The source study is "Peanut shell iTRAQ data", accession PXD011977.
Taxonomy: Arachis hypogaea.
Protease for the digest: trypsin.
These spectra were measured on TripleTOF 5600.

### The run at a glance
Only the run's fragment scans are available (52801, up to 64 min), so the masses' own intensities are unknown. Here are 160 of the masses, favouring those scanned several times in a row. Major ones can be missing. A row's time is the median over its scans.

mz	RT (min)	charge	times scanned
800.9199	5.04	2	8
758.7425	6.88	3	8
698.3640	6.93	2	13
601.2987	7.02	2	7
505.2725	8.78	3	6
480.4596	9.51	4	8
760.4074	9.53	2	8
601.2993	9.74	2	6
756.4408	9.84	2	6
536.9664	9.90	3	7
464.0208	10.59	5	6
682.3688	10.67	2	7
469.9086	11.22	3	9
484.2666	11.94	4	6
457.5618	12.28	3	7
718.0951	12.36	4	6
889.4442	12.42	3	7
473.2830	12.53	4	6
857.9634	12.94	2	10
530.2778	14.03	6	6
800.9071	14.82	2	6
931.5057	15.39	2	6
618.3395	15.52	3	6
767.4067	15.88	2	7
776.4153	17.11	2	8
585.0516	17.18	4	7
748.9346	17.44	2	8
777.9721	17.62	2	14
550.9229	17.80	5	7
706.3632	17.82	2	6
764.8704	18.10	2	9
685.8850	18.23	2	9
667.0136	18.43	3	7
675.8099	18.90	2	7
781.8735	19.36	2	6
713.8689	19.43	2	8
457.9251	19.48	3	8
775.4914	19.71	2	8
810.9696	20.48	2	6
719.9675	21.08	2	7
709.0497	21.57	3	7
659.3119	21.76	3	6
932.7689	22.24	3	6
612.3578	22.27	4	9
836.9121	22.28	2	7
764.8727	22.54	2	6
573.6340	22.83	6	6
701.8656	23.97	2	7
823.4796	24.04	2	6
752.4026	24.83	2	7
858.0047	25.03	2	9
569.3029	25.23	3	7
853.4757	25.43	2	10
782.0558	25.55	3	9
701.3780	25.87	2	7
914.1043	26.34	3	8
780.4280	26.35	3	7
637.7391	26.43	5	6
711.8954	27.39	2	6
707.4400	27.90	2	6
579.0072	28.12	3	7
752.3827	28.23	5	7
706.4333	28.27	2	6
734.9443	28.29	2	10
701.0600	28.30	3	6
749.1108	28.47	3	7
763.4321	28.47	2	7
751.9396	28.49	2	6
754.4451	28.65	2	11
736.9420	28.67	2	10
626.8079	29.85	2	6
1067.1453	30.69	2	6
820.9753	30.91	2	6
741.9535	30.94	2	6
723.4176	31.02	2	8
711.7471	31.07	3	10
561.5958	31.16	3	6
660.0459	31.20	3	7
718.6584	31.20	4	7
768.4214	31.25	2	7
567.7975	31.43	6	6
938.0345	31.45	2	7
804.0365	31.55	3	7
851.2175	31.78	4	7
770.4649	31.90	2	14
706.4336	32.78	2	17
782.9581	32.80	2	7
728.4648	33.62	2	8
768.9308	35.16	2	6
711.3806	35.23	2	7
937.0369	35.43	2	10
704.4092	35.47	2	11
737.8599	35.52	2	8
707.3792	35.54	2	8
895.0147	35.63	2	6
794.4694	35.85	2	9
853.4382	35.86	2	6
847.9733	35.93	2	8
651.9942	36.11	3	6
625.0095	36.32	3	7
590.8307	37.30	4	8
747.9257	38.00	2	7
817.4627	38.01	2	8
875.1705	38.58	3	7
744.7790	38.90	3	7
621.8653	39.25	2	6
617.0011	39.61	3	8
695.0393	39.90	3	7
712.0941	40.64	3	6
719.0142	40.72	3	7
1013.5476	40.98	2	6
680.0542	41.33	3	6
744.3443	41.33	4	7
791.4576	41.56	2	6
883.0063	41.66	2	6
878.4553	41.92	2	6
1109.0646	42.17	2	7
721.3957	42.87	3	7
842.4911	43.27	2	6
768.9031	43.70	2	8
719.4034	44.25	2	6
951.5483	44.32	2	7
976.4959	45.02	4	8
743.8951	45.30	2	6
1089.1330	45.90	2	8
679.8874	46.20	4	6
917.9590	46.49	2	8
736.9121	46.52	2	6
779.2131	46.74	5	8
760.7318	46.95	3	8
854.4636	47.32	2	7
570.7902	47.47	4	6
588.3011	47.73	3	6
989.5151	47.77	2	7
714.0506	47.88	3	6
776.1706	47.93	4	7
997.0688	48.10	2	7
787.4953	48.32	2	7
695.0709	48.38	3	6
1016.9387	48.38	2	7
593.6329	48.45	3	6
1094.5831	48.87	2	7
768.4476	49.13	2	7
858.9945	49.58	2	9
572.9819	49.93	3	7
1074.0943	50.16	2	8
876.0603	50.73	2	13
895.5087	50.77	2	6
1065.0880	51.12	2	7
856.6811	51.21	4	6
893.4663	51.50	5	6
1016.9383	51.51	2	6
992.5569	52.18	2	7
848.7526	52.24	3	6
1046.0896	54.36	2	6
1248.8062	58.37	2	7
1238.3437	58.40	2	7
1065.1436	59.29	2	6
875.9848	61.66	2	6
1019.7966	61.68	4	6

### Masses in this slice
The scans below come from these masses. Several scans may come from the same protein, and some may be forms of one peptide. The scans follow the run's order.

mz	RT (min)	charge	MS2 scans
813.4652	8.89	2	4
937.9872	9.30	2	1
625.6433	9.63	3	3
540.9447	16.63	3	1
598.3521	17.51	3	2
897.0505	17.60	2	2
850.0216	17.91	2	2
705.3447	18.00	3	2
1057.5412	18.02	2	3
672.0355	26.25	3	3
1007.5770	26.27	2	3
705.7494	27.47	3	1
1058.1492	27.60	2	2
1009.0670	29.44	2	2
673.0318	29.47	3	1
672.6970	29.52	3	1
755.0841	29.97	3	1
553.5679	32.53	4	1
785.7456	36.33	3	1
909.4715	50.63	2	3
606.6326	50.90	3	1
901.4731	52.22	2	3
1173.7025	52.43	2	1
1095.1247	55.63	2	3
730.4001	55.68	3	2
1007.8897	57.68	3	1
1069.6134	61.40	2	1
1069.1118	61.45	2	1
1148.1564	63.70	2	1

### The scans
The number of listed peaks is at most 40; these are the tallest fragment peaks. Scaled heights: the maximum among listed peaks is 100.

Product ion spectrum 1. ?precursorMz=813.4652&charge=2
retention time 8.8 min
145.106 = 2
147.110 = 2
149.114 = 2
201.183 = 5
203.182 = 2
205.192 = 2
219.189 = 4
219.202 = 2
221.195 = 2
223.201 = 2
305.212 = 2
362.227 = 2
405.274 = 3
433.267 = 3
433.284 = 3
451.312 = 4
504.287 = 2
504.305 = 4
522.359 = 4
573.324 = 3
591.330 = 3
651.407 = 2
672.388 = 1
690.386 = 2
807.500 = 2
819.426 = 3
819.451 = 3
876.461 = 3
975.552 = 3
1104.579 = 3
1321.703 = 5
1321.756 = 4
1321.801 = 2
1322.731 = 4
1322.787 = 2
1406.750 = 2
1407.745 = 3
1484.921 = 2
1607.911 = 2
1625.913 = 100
Putative peptide: [+304.2054]-GAASVEGVEAK[+304.2054] (very strong, 99%)
Interpreted peaks: 451.312 is y1, 522.359 is y2, 651.407 is y3, 807.500 is y5, 433.267 is b2, 504.305 is b3, 591.330 is b4, 819.451 is b6, 876.461 is b7, 975.552 is b8, 1104.579 is b9, 573.324 is b4-H2O, 672.388 is b5-H2O, 405.274 is a2, 305.212 is intact tag

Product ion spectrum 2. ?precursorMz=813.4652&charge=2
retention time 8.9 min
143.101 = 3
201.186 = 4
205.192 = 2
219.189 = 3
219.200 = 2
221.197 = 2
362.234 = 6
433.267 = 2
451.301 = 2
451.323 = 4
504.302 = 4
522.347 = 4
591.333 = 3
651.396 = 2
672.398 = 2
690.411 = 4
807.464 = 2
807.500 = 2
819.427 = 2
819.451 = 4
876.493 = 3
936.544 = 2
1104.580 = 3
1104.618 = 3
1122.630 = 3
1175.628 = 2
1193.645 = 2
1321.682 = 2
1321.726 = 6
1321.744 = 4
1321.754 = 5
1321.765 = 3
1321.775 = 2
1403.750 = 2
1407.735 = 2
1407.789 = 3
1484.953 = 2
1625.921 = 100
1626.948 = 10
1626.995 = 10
The same precursor as scan 1 and at about the same time. The peaks in common include scan 1's b3, b4, b6, b9, y1, y2, y3 and y5.
Putative peptide: [+304.2054]-GAASVEGVEAK[+304.2054] (very strong, 99%)
Interpreted peaks: 451.323 is y1, 522.347 is y2, 651.396 is y3, 807.500 is y5, 936.544 is y6, 1122.630 is y8, 1193.645 is y9, 362.234 is b1, 433.267 is b2, 504.302 is b3, 591.333 is b4, 690.411 is b5, 819.451 is b6, 1104.580 is b9, 1175.628 is b10, 1104.618 is y8-H2O, 672.398 is b5-H2O, 1625.921 is parent

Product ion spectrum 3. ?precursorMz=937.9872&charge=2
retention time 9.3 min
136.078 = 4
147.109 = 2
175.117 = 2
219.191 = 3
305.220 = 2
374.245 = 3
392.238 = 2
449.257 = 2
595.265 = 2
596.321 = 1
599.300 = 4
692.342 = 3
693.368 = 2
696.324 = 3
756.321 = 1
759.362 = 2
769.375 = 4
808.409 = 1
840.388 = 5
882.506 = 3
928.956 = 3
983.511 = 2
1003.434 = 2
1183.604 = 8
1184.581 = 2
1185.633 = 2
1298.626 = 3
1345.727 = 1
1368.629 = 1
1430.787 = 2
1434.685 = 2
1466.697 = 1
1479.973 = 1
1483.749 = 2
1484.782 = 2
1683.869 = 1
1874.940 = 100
Putative peptide: [+304.2054]-SGQDAETLGLTGHER (strong, 90%)
Interpreted peaks: 175.117 is y1, 599.300 is y5, 769.375 is y7, 983.511 is y9, 1183.604 is y11, 1298.626 is y12, 392.238 is b1, 449.257 is b2, 692.342 is b4, 1466.697 is y14-NH3, 928.956 is parent-H2O²⁺, 1874.940 is parent

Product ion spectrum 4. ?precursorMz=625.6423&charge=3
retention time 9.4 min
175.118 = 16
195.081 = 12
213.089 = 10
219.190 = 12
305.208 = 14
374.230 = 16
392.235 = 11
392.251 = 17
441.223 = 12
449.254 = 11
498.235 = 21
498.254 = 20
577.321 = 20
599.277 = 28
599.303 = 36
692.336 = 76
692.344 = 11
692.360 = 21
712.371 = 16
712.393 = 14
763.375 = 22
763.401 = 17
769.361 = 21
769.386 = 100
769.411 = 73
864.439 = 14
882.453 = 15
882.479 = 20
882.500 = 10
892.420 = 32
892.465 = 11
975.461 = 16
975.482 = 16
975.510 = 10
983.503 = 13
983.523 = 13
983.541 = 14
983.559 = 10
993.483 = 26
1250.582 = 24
Same neutral mass as scan 3, in a different charge state and at about the same time. Shared peaks include that scan's y1, y7 and y9.
Putative peptide: [+304.2054]-SGQDAETLGLTGHER (very strong, 99%)
Interpreted peaks: 175.118 is y1, 441.223 is y3, 498.235 is y4, 712.371 is y6, 769.386 is y7, 882.479 is y8, 983.523 is y9, 392.251 is b1, 577.321 is b3, 692.360 is b4, 763.401 is b5, 892.420 is b6, 993.483 is b7, 975.461 is b7-H2O, 864.439 is a6

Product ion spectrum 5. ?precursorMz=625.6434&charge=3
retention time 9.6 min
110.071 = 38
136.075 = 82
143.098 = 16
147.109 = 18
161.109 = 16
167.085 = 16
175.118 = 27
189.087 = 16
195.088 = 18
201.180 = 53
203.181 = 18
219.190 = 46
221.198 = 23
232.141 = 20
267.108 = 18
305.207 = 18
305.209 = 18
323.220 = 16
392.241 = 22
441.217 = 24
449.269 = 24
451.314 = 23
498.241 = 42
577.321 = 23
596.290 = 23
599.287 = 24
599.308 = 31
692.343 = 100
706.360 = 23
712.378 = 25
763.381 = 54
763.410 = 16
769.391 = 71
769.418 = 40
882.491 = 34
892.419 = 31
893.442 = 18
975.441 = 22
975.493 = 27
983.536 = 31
The same precursor as scan 4 and at about the same time. The peaks in common include scan 4's b6, y1, y3, y4, y6, y7, y8 and y9.
Putative peptide: [+304.2054]-SGQDAETLGLTGHER (very strong, 99%)
Interpreted peaks: 175.118 is y1, 441.217 is y3, 498.241 is y4, 599.287 is y5, 712.378 is y6, 769.391 is y7, 882.491 is y8, 983.536 is y9, 392.241 is b1, 449.269 is b2, 577.321 is b3, 692.343 is b4, 763.381 is b5, 892.419 is b6, 195.088 is internal GH, 267.108 is internal HE, 110.071 is immonium H, 305.209 is intact tag

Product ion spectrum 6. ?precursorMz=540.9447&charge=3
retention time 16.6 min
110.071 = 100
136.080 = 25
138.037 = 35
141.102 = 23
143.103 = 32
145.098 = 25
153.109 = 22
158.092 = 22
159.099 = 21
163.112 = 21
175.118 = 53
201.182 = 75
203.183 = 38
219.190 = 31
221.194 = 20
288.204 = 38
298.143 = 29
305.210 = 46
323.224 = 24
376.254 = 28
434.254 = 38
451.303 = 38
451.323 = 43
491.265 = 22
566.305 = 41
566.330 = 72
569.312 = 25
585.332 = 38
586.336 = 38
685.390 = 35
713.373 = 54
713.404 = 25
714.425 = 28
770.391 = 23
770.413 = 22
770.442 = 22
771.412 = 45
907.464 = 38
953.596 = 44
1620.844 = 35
Putative peptide: [+304.2054]-FNFHGQPAELR via the M+1 peak (moderate, 65%) or [+304.2054]-FNFHGQ[+0.9840]PAELR (very weak, 25%) or none of these (very weak, 10%)
Deamidation and a 13C precursor both add about 1 Da.
Interpreted peaks under the best match: 175.118 is y1, 288.204 is y2, 585.332 is y5, 770.413 is y7, 566.330 is b2, 713.404 is b3, 907.464 is b5, 158.092 is y1-NH3, 685.390 is a3, 110.071 is immonium H, 305.210 is intact tag, 586.336 is y5 iso1, 771.412 is y7 iso1

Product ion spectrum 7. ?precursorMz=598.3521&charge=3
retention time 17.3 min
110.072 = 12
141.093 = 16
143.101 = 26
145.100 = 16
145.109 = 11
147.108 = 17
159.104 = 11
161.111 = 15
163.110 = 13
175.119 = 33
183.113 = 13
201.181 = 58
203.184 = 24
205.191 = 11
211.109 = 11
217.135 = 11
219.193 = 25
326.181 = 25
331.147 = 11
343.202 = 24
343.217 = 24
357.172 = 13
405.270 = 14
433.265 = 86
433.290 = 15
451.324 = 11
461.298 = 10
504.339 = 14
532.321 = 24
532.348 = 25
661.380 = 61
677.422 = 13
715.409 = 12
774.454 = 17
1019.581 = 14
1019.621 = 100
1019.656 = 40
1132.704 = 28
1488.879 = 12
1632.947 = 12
Putative peptide: [+304.2054]-QVEIPFK[+304.2054]PAR (very strong, 99%)
Interpreted peaks: 175.119 is y1, 343.202 is y3, 1019.621 is y6, 1132.704 is y7, 433.265 is b1, 532.348 is b2, 661.380 is b3, 774.454 is b4, 326.181 is y3-NH3, 405.270 is a1, 504.339 is a2, 677.422 is internal PFK[+304.2054]

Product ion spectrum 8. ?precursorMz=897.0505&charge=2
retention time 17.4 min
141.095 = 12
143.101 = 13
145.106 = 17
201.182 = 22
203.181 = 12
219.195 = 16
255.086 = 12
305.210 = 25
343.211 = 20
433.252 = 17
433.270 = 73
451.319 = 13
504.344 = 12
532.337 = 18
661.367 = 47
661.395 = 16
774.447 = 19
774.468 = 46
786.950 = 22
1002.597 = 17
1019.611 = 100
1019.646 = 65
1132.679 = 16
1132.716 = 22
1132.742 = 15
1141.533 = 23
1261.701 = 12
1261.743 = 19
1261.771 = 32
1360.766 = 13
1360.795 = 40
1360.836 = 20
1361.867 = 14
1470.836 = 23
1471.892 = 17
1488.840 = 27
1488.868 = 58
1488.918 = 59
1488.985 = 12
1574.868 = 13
Same neutral mass as scan 7, in a different charge state and at about the same time. Recurring here: scan 7's b1, b2, b3, b4, y3 and y7.
Putative peptide: [+304.2054]-QVEIPFK[+304.2054]PAR (very strong, 99%)
Interpreted peaks: 343.211 is y3, 1019.646 is y6, 1132.716 is y7, 1261.743 is y8, 1360.836 is y9, 433.270 is b1, 532.337 is b2, 661.395 is b3, 774.468 is b4, 1002.597 is y6-NH3, 504.344 is a2

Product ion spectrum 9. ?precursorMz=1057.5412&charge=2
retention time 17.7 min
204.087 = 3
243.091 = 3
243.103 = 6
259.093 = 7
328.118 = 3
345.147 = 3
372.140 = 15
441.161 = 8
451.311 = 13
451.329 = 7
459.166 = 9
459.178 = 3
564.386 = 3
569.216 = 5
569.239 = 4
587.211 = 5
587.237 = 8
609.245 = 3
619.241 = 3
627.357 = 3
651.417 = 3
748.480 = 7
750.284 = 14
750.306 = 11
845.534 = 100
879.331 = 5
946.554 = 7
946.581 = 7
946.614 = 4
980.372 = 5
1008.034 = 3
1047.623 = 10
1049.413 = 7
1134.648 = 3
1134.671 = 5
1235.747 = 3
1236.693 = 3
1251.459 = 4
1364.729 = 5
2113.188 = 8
Putative peptide: [+42.0106]-AEESQYETSTTPPSLK[+304.2054] (very strong, 99%)
Interpreted peaks: 451.311 is y1, 651.417 is y3, 748.480 is y4, 845.534 is y5, 946.581 is y6, 1047.623 is y7, 1134.671 is y8, 1364.729 is y10, 243.091 is b2, 372.140 is b3, 459.178 is b4, 587.237 is b5, 750.284 is b6, 879.331 is b7, 980.372 is b8, 441.161 is b4-H2O, 569.216 is b5-H2O, 1049.413 is b9-H2O, 259.093 is internal EE

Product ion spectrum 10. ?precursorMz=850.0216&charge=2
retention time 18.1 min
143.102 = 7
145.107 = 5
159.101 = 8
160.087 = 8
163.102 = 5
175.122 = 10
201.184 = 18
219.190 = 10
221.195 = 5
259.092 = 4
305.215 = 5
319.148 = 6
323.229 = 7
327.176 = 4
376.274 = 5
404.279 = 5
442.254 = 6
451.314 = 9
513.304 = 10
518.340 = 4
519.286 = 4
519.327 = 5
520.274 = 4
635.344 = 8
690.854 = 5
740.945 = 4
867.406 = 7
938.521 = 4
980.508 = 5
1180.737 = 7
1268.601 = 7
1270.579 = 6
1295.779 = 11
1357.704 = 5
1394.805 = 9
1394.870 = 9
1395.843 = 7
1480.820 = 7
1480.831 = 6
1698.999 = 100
Putative peptide: [+304.2054]-VDK[+304.2054]LPYSIR (strong, 90%)
Interpreted peaks: 175.122 is y1, 635.344 is y5, 1180.737 is y7, 1295.779 is y8, 404.279 is b1, 1394.805 is b7-NH3, 305.215 is intact tag

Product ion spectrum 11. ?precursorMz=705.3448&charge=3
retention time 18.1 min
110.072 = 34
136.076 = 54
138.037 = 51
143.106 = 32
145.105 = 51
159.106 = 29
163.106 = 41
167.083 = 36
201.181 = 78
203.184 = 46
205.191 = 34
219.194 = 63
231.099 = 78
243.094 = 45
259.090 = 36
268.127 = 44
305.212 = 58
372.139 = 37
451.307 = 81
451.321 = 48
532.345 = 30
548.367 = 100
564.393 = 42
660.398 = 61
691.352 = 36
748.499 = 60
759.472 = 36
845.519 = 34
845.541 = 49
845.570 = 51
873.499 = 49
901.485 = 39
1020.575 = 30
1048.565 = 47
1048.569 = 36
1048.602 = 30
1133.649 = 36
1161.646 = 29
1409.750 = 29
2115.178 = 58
The same neutral mass as scan 9, at another charge and at about the same time. Recurring here: that scan's b2, b3, y1 and y5.
Putative peptide: [+42.0106]-AEESQYETSTTPPSLK[+304.2054] (strong, 90%)
Interpreted peaks: 451.321 is y1, 564.393 is y2, 748.499 is y4, 845.541 is y5, 243.094 is b2, 372.139 is b3, 136.076 is immonium Y, 305.212 is intact tag

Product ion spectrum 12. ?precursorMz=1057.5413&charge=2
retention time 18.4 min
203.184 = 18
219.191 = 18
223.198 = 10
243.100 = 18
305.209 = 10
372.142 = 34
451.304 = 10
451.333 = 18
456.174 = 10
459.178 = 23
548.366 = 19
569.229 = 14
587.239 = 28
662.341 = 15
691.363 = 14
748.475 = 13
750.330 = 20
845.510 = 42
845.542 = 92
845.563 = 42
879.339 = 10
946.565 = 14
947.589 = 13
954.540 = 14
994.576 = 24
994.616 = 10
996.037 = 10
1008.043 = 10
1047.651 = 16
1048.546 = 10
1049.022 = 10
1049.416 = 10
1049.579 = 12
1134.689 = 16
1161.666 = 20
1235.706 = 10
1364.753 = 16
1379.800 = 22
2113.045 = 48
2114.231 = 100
Same precursor as scan 9. Shared peaks include that scan's b3, b4, b5, b7, y4, y5, y8 and y10.
Putative peptide: [+42.0106]-AEESQYETSTTPPSLK[+304.2054] (very strong, 99%)
Interpreted peaks: 748.475 is y4, 845.542 is y5, 1047.651 is y7, 1134.689 is y8, 1235.706 is y9, 1364.753 is y10, 243.100 is b2, 372.142 is b3, 459.178 is b4, 587.239 is b5, 879.339 is b7, 569.229 is b5-H2O, 1049.416 is b9-H2O, 1049.022 is parent-NH3²⁺

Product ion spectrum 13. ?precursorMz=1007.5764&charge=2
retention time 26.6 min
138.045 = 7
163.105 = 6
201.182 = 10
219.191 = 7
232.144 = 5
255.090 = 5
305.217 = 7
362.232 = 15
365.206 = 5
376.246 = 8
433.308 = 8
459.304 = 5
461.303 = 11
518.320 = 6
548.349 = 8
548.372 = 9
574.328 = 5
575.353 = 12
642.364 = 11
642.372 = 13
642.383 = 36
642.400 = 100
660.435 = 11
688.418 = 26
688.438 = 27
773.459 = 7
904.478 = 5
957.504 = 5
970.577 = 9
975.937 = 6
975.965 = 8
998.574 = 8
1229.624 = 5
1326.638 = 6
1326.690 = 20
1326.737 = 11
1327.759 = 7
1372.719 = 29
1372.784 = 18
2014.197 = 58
Putative peptide: [+304.2054]-GVGGLPGQSLSDPSIIGR (weak, 45%) or [+304.2054]-GVGGLPGQSLSDPSLIGR (weak, 45%)
The I/L forms fit the peaks equally well.
Interpreted peaks under the best match: 232.144 is y2, 642.400 is y6, 1326.690 is y13, 362.232 is b1, 461.303 is b2, 518.320 is b3, 575.353 is b4, 688.438 is b5, 970.577 is b8, 1372.719 is b12, 433.308 is a2, 660.435 is a5, 998.574 is parent-H2O²⁺

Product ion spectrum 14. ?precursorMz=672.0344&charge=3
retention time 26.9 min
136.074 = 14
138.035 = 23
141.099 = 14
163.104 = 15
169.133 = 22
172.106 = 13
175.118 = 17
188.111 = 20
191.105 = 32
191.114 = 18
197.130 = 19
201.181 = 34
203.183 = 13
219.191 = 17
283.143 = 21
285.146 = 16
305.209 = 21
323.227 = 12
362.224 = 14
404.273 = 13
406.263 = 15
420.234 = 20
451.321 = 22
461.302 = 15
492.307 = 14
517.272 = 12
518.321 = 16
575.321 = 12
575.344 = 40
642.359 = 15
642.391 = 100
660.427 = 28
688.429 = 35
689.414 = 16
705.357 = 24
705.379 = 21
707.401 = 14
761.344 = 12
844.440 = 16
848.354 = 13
Putative peptide: [+304.2054]-GVGGLPGQSLSDPSIIGR (weak, 45%) or [+304.2054]-GVGGLPGQSLSDPSLIGR (weak, 45%)
The I/L forms fit the peaks equally well.
Interpreted peaks under the best match: 175.118 is y1, 642.391 is y6, 844.440 is y8, 461.302 is b2, 518.321 is b3, 575.344 is b4, 688.429 is b5, 660.427 is a5, 305.209 is intact tag

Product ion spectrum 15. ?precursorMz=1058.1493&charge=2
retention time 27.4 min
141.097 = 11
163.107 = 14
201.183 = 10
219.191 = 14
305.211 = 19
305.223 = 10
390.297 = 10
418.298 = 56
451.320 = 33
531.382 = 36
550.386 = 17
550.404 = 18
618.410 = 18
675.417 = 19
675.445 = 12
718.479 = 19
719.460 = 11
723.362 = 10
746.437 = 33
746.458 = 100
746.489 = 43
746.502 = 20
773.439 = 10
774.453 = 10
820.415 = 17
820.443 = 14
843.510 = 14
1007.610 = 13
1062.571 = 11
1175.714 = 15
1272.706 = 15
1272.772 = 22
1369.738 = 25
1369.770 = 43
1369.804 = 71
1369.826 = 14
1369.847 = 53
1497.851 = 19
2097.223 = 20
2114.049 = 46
Putative peptide: [+304.2054]-LLSGAPPPAATGLDVK[+304.2054] (very strong, 99%)
Interpreted peaks: 451.320 is y1, 550.386 is y2, 1007.610 is y7, 1175.714 is y9, 1369.804 is y11, 1497.851 is y13, 418.298 is b1, 531.382 is b2, 618.410 is b3, 675.445 is b4, 746.458 is b5, 843.510 is b6, 390.297 is a1, 718.479 is a5, 305.211 is intact tag

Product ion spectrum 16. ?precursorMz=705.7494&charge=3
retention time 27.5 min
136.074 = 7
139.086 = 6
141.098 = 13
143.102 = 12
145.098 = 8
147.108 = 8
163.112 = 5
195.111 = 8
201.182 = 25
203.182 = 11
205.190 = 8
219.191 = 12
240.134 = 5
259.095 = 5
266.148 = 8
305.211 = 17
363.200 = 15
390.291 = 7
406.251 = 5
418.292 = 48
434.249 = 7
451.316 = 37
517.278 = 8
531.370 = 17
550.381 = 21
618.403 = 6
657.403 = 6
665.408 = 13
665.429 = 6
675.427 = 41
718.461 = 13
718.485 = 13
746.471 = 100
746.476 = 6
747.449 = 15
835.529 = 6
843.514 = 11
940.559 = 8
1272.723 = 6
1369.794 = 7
The same neutral mass as scan 15, at another charge and at about the same time. Shared peaks include that scan's b1, b2, b3, b5, b6, y1, y2 and y11.
Putative peptide: [+304.2054]-LLSGAPPPAATGLDVK[+304.2054] (very strong, 99%)
Interpreted peaks: 451.316 is y1, 550.381 is y2, 665.408 is y3, 835.529 is y5, 1272.723 is y10, 1369.794 is y11, 418.292 is b1, 531.370 is b2, 618.403 is b3, 675.427 is b4, 746.471 is b5, 843.514 is b6, 940.559 is b7, 390.291 is a1, 195.111 is internal PP, 266.148 is internal APP, 363.200 is internal APPP, 305.211 is intact tag

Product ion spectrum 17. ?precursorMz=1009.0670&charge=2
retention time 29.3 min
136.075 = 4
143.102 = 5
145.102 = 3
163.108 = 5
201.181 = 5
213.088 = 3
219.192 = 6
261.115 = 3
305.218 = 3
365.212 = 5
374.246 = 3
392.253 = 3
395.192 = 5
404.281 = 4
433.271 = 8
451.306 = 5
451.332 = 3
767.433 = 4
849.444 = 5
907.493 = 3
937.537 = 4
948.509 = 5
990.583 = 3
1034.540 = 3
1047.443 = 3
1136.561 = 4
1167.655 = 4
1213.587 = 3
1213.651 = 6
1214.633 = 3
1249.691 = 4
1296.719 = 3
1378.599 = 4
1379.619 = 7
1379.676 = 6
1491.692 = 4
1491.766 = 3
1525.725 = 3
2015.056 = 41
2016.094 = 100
Putative peptide: [+304.2054]-SGGTIEVMGLMQGK[+304.2054] via the M+1 peak (weak, 60%) or none of these (weak, 40%)
Interpreted peaks: 767.433 is y4, 937.537 is y6, 1167.655 is y8, 1296.719 is y9, 1249.691 is b10, 1491.766 is b12-NH3

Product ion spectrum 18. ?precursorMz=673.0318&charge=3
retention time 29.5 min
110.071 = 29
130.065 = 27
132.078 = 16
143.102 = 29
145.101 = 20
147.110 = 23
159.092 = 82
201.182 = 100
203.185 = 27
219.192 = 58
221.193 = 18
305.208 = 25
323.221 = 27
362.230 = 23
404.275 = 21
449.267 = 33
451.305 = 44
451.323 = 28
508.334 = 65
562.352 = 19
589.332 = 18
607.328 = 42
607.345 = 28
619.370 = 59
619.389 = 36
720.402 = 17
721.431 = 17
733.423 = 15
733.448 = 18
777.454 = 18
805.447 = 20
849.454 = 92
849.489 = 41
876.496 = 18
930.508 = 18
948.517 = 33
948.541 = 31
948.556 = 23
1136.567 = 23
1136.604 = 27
Putative peptide: [+304.2054]-SGGTIEVMGLMQGK[+304.2054] via the M+1 peak (strong, 85%) or [+304.2054]-SGGTIEVMGLMQ[+0.9840]GK[+304.2054] (very weak, 10%)
Deamidation and a 13C precursor both add about 1 Da.
Interpreted peaks under the best match: 451.323 is y1, 508.334 is y2, 449.267 is b2, 607.328 is b4, 849.454 is b6, 948.541 is b7, 1136.604 is b9, 619.370 is y3-NH3, 589.332 is b4-H2O, 930.508 is b7-H2O

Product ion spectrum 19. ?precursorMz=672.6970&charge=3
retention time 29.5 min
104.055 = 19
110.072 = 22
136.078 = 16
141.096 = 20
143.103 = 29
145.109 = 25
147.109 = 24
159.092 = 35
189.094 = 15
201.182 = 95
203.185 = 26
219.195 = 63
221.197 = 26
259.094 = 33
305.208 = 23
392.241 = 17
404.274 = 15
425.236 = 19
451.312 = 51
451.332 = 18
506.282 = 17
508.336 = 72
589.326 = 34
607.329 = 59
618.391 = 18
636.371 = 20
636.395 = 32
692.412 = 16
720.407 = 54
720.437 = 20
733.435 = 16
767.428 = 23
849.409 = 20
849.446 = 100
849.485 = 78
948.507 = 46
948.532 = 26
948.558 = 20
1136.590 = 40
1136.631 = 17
Putative peptide: [+304.2054]-SGGTIEVMGLMQGK[+304.2054] (very strong, 99%)
Interpreted peaks: 451.312 is y1, 508.336 is y2, 636.395 is y3, 767.428 is y4, 392.241 is b1, 506.282 is b3, 607.329 is b4, 720.407 is b5, 849.446 is b6, 948.532 is b7, 1136.590 is b9, 589.326 is b4-H2O, 104.055 is immonium M, 305.208 is intact tag

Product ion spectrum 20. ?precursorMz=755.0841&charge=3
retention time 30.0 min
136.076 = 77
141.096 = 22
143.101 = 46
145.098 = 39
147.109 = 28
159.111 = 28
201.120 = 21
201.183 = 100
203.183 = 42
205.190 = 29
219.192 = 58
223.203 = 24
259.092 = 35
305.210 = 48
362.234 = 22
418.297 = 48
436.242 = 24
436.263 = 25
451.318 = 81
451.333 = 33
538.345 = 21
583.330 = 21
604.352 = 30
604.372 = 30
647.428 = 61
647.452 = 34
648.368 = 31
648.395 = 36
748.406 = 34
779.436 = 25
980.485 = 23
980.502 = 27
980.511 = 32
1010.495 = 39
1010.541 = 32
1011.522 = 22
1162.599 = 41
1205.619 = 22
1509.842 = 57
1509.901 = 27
Putative peptide: [+304.2054]-LTEMNSISVYSSPVK[+304.2054] (strong, 90%)
Interpreted peaks: 451.318 is y1, 647.428 is y3, 418.297 is b1, 648.395 is b3, 779.436 is b4, 980.502 is b6, 1162.599 is b8-H2O, 136.076 is immonium Y

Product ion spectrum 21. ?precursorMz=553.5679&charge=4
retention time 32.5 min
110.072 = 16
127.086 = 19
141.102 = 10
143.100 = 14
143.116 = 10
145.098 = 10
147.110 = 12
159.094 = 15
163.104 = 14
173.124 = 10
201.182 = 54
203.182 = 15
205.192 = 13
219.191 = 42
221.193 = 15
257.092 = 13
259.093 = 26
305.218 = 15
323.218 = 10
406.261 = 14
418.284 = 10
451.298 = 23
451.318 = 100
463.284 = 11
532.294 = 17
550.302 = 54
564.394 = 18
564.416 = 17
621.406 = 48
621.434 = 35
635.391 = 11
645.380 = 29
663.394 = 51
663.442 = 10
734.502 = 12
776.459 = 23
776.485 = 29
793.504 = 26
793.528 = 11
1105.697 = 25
Putative peptide: no peptide assigned

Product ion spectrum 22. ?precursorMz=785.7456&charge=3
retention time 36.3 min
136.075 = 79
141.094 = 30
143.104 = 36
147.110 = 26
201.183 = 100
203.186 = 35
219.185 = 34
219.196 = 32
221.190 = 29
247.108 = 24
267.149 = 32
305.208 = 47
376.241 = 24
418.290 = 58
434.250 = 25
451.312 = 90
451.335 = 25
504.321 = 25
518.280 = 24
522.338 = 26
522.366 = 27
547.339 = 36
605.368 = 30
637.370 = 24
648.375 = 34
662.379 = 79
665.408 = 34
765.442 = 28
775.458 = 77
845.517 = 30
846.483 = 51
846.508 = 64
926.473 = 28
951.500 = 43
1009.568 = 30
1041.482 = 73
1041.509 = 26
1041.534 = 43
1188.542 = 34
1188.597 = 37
Putative peptide: [+304.2054]-AGATGLAYTFFGEQDAK[+304.2054] (very strong, 99%)
Interpreted peaks: 451.312 is y1, 637.370 is y3, 765.442 is y4, 951.500 is y6, 926.473 is y14²⁺, 662.379 is b5, 775.458 is b6, 846.508 is b7, 1009.568 is b8, 136.075 is immonium Y

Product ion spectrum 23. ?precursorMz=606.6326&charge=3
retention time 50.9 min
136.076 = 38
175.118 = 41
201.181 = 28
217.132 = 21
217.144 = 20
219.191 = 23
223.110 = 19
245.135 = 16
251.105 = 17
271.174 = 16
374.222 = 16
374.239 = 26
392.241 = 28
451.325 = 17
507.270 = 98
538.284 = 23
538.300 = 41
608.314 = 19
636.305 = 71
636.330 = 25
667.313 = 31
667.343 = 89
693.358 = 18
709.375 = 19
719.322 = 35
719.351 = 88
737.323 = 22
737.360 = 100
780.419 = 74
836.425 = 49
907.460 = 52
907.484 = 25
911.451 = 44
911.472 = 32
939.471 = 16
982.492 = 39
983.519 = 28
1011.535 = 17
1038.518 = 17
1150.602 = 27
Putative peptide: [+304.2054]-SDETVAMIESYLR (very strong, 99%)
Interpreted peaks: 175.118 is y1, 538.300 is y4, 667.343 is y5, 780.419 is y6, 911.472 is y7, 982.492 is y8, 392.241 is b1, 507.270 is b2, 636.305 is b3, 737.360 is b4, 836.425 is b5, 907.460 is b6, 1038.518 is b7, 271.174 is y2-NH3, 719.351 is b4-H2O, 608.314 is a3, 136.076 is immonium Y

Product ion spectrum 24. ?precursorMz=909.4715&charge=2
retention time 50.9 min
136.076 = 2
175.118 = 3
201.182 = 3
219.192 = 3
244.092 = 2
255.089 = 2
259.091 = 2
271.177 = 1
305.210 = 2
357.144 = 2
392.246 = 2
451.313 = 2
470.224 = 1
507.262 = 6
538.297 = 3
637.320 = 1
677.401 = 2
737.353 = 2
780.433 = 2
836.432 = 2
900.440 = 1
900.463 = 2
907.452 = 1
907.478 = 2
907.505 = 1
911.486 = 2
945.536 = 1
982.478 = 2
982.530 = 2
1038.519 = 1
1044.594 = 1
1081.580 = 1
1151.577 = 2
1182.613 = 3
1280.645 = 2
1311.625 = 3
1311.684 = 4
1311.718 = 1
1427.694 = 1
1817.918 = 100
The same neutral mass as scan 23, in a different charge state and at about the same time. The peaks in common include scan 23's b2, b4, b5, b6, b7, y1, y4 and y6.
Putative peptide: [+304.2054]-SDETVAMIESYLR (very strong, 99%)
Interpreted peaks: 175.118 is y1, 538.297 is y4, 780.433 is y6, 1081.580 is y9, 1182.613 is y10, 1311.684 is y11, 392.246 is b1, 507.262 is b2, 737.353 is b4, 836.432 is b5, 907.478 is b6, 1038.519 is b7, 1151.577 is b8, 1280.645 is b9, 271.177 is y2-NH3, 900.463 is parent-H2O²⁺, 136.076 is immonium Y

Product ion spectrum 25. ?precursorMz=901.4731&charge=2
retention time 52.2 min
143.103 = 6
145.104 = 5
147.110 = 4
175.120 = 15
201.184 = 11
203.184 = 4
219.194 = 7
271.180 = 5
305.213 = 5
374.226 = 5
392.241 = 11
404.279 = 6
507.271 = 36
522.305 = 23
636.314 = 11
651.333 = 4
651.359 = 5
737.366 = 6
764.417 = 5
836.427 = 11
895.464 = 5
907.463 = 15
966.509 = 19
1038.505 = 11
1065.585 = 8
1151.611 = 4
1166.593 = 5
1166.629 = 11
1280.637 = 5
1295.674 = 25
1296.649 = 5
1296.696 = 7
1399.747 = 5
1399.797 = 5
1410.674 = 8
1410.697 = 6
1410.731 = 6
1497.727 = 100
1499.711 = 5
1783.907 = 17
Putative peptide: [+304.2054]-SDETVAMIEAYLR (very strong, 99%)
Interpreted peaks: 175.120 is y1, 522.305 is y4, 651.359 is y5, 764.417 is y6, 895.464 is y7, 966.509 is y8, 1065.585 is y9, 1166.629 is y10, 1295.674 is y11, 1410.697 is y12, 392.241 is b1, 507.271 is b2, 636.314 is b3, 737.366 is b4, 836.427 is b5, 907.463 is b6, 1038.505 is b7, 1151.611 is b8, 1280.637 is b9, 271.180 is y2-NH3, 305.213 is intact tag

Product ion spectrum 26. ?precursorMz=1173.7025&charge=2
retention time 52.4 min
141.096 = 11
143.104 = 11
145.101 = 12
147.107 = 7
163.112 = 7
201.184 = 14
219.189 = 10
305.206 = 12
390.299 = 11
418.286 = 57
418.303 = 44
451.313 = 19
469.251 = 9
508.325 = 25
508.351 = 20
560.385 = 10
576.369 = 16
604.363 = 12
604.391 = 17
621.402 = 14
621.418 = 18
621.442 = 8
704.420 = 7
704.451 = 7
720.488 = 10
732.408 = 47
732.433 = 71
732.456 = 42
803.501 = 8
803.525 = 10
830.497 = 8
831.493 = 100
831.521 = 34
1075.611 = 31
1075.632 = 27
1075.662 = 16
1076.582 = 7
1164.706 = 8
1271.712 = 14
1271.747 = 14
Putative peptide: [+304.2054]-LWQVPETLPEEVLGK[+304.2054] (very strong, 99%)
Interpreted peaks: 451.313 is y1, 621.418 is y3, 720.488 is y4, 1075.632 is y7, 418.303 is b1, 732.433 is b3, 831.493 is b4, 1271.747 is b8, 604.391 is y3-NH3, 831.521 is y5-H2O, 390.299 is a1, 704.451 is a3, 803.501 is a4

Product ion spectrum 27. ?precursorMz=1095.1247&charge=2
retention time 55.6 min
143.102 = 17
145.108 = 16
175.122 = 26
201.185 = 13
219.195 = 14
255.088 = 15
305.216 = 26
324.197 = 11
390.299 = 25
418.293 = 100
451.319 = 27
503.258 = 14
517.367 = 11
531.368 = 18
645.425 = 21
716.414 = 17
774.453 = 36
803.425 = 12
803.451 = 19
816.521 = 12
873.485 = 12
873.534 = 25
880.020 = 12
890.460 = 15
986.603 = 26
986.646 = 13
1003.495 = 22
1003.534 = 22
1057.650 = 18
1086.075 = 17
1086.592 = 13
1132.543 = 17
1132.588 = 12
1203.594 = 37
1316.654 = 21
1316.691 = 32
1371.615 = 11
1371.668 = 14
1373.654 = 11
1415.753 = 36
Putative peptide: [+304.2054]-LINEVLAEAESGGSGIVAR (very strong, 99%)
Interpreted peaks: 175.122 is y1, 716.414 is y8, 803.425 is y9, 1003.534 is y11, 1132.543 is y12, 1203.594 is y13, 1316.691 is y14, 1415.753 is y15, 418.293 is b1, 645.425 is b3, 774.453 is b4, 873.534 is b5, 986.603 is b6, 1057.650 is b7, 390.299 is a1, 1086.592 is parent-NH3²⁺

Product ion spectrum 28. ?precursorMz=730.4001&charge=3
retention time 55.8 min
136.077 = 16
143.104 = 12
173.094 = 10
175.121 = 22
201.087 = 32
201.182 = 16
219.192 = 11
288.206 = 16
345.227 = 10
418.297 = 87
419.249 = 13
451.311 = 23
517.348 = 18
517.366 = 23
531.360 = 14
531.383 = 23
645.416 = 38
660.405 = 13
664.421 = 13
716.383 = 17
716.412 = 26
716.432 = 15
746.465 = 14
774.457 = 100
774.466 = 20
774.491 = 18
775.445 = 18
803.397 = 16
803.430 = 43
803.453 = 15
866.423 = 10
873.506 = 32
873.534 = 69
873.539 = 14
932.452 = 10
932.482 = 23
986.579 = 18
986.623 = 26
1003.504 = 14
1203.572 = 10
Same neutral mass as scan 27, at another charge and at about the same time. The peaks in common include that scan's b1, b3, b4, b5, b6, y1, y8 and y9.
Putative peptide: [+304.2054]-LINEVLAEAESGGSGIVAR (very strong, 99%)
Interpreted peaks: 175.121 is y1, 345.227 is y3, 716.412 is y8, 803.430 is y9, 932.482 is y10, 1003.504 is y11, 418.297 is b1, 531.383 is b2, 645.416 is b3, 774.466 is b4, 873.534 is b5, 986.623 is b6, 173.094 is internal AE-CO, 201.087 is internal AE

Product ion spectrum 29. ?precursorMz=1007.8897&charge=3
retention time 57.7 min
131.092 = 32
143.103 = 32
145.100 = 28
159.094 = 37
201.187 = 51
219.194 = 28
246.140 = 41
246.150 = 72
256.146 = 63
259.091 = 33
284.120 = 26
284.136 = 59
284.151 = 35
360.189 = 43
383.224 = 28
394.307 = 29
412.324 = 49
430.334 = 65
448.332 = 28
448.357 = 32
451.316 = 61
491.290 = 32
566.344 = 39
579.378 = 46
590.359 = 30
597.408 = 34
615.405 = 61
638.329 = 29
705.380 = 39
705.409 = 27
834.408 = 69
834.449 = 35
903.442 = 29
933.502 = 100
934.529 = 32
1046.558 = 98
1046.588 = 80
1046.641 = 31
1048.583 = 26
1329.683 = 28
Putative peptide: [+304.2054]-WVDEVIPDAPWVINQEFLDK[+304.2054] (strong, 90%)
Interpreted peaks: 451.316 is y1, 566.344 is y2, 705.409 is y9²⁺, 491.290 is b1, 590.359 is b2, 705.380 is b3, 933.502 is b5, 1046.588 is b6, 1329.683 is b9, 159.094 is immonium W

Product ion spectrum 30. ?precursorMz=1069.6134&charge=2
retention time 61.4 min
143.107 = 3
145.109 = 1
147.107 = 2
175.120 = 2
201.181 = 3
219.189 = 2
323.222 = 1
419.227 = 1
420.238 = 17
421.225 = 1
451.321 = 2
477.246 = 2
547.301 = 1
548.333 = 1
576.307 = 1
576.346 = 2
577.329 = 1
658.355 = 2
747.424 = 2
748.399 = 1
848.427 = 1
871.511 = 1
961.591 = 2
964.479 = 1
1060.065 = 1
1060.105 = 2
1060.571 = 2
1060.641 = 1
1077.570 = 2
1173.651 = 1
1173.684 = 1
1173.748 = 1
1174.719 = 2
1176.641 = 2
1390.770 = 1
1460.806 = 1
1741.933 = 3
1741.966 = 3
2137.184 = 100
Putative peptide: [+304.2054]-N[+0.9840]GVTATDLVLTVTQMLR via the M+1 peak (moderate, 80%) or none of these (very weak, 20%)
Interpreted peaks: 175.120 is y1, 547.301 is y4, 747.424 is y6, 1173.684 is y10, 1460.806 is y13, 420.238 is b1, 964.479 is b7, 1077.570 is b8, 1176.641 is b9, 1390.770 is b11, 548.333 is a3, 1060.105 is parent-H2O²⁺, 1060.571 is parent-NH3²⁺, 2137.184 is parent

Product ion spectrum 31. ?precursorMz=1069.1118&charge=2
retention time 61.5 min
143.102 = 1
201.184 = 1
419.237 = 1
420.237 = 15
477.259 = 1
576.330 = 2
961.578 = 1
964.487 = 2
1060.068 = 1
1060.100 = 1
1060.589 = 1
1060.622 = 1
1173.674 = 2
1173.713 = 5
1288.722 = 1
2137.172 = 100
Putative peptide: [+304.2054]-N[+0.9840]GVTATDLVLTVTQMLR (strong, 90%)
Interpreted peaks: 419.237 is y3, 1060.622 is y9, 1173.713 is y10, 1288.722 is y11, 420.237 is b1, 477.259 is b2, 576.330 is b3, 964.487 is b7, 1060.100 is parent-H2O²⁺, 1060.589 is parent-NH3²⁺, 2137.172 is parent

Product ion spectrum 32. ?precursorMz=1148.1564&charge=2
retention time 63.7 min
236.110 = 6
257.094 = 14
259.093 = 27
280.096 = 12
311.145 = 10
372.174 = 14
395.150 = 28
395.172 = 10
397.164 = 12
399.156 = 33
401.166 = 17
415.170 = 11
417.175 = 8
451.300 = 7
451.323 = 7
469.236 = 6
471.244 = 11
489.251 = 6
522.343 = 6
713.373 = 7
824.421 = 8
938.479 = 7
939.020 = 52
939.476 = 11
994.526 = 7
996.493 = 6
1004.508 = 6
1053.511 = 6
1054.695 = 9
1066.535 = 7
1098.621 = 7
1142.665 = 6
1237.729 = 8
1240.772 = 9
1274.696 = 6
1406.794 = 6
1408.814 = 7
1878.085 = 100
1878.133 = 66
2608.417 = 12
Putative peptide: none found

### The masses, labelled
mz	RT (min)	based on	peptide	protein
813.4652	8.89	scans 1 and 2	[+304.2054]-GAASVEGVEAK[+304.2054]	NAD(P)H dehydrogenase (quinone) (A0A445DRP4)
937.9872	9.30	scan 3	[+304.2054]-SGQDAETLGLTGHER	Aconitate hydratase (A0A445E1C3)
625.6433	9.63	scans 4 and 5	[+304.2054]-SGQDAETLGLTGHER	Aconitate hydratase (A0A445E1C3)
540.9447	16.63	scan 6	[+304.2054]-FNFHGQPAELR via the M+1 peak (uncertain)	Aconitate hydratase (A0A445E1C3)
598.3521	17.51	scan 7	[+304.2054]-QVEIPFK[+304.2054]PAR	Aconitate hydratase (A0A445E1C3)
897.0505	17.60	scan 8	[+304.2054]-QVEIPFK[+304.2054]PAR	Aconitate hydratase (A0A445E1C3)
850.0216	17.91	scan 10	[+304.2054]-VDK[+304.2054]LPYSIR	Aconitate hydratase (A0A445E1C3)
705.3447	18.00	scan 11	[+42.0106]-AEESQYETSTTPPSLK[+304.2054]	K Homology domain-containing protein (A0A444YVT5)
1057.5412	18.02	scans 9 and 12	[+42.0106]-AEESQYETSTTPPSLK[+304.2054]	K Homology domain-containing protein (A0A444YVT5)
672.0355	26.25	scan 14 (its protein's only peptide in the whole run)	[+304.2054]-GVGGLPGQSLSDPSIIGR (I or L uncertain)	RRM domain-containing protein (A0A444YX85) (rests on one peptide)
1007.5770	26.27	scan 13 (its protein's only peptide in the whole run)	[+304.2054]-GVGGLPGQSLSDPSIIGR (I or L uncertain)	RRM domain-containing protein (A0A444YX85) (rests on one peptide)
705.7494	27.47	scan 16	[+304.2054]-LLSGAPPPAATGLDVK[+304.2054]	K Homology domain-containing protein (A0A444YVT5)
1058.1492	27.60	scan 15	[+304.2054]-LLSGAPPPAATGLDVK[+304.2054]	K Homology domain-containing protein (A0A444YVT5)
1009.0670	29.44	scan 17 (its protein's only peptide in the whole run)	[+304.2054]-SGGTIEVMGLMQGK[+304.2054] via the M+1 peak (uncertain)	MPN domain-containing protein (A0A445C072), if the peptide is right (rests on one peptide)
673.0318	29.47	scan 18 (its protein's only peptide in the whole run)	[+304.2054]-SGGTIEVMGLMQGK[+304.2054] via the M+1 peak	MPN domain-containing protein (A0A445C072) (rests on one peptide)
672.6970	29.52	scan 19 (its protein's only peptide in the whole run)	[+304.2054]-SGGTIEVMGLMQGK[+304.2054]	MPN domain-containing protein (A0A445C072) (rests on one peptide)
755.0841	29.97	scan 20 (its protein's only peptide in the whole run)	[+304.2054]-LTEMNSISVYSSPVK[+304.2054]	protein disulfide-isomerase (A0A444Y916) (rests on one peptide)
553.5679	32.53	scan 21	unlabelled	-
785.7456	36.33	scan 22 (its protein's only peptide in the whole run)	[+304.2054]-AGATGLAYTFFGEQDAK[+304.2054]	RNA helicase (A0A445D3E6) (rests on one peptide)
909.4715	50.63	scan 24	[+304.2054]-SDETVAMIESYLR	Aconitate hydratase (A0A445E1C3)
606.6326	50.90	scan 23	[+304.2054]-SDETVAMIESYLR	Aconitate hydratase (A0A445E1C3)
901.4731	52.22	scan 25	[+304.2054]-SDETVAMIEAYLR	a variant or close relative of Aconitate hydratase (A0A445E1C3)
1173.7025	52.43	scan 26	[+304.2054]-LWQVPETLPEEVLGK[+304.2054]	NAD(P)H dehydrogenase (quinone) (A0A445DRP4)
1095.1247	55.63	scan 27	[+304.2054]-LINEVLAEAESGGSGIVAR	K Homology domain-containing protein (A0A444YVT5)
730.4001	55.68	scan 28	[+304.2054]-LINEVLAEAESGGSGIVAR	K Homology domain-containing protein (A0A444YVT5)
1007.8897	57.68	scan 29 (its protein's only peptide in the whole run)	[+304.2054]-WVDEVIPDAPWVINQEFLDK[+304.2054]	choline-phosphate cytidylyltransferase (A0A444ZBD7) (rests on one peptide)
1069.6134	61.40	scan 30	[+304.2054]-N[+0.9840]GVTATDLVLTVTQMLR via the M+1 peak (uncertain)	Aconitate hydratase (A0A445E1C3), if the peptide is right
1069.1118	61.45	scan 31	[+304.2054]-N[+0.9840]GVTATDLVLTVTQMLR	Aconitate hydratase (A0A445E1C3)
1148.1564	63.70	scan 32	unlabelled	-

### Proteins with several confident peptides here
- Scans 1, 2 and 26: 2 peptides of NAD(P)H dehydrogenase (quinone) (Ahy_A02g005799, A0A445DRP4). These scans cover residues 27-52 of its 204 residues.
- Scans 3, 4, 5, 6, 7, 8, 10, 23, 24, 25 and 31: 7 peptides of Aconitate hydratase (Ahy_A03g015651, A0A445E1C3) or of its close relatives. Scan 30 may belong here too.
- Scans 9, 11, 12, 15, 16, 27 and 28: 3 peptides of K Homology domain-containing protein (Ahy_B06g085850, A0A444YVT5). These scans cover residues 2-17, 70-85 and 191-209 of its 638 residues.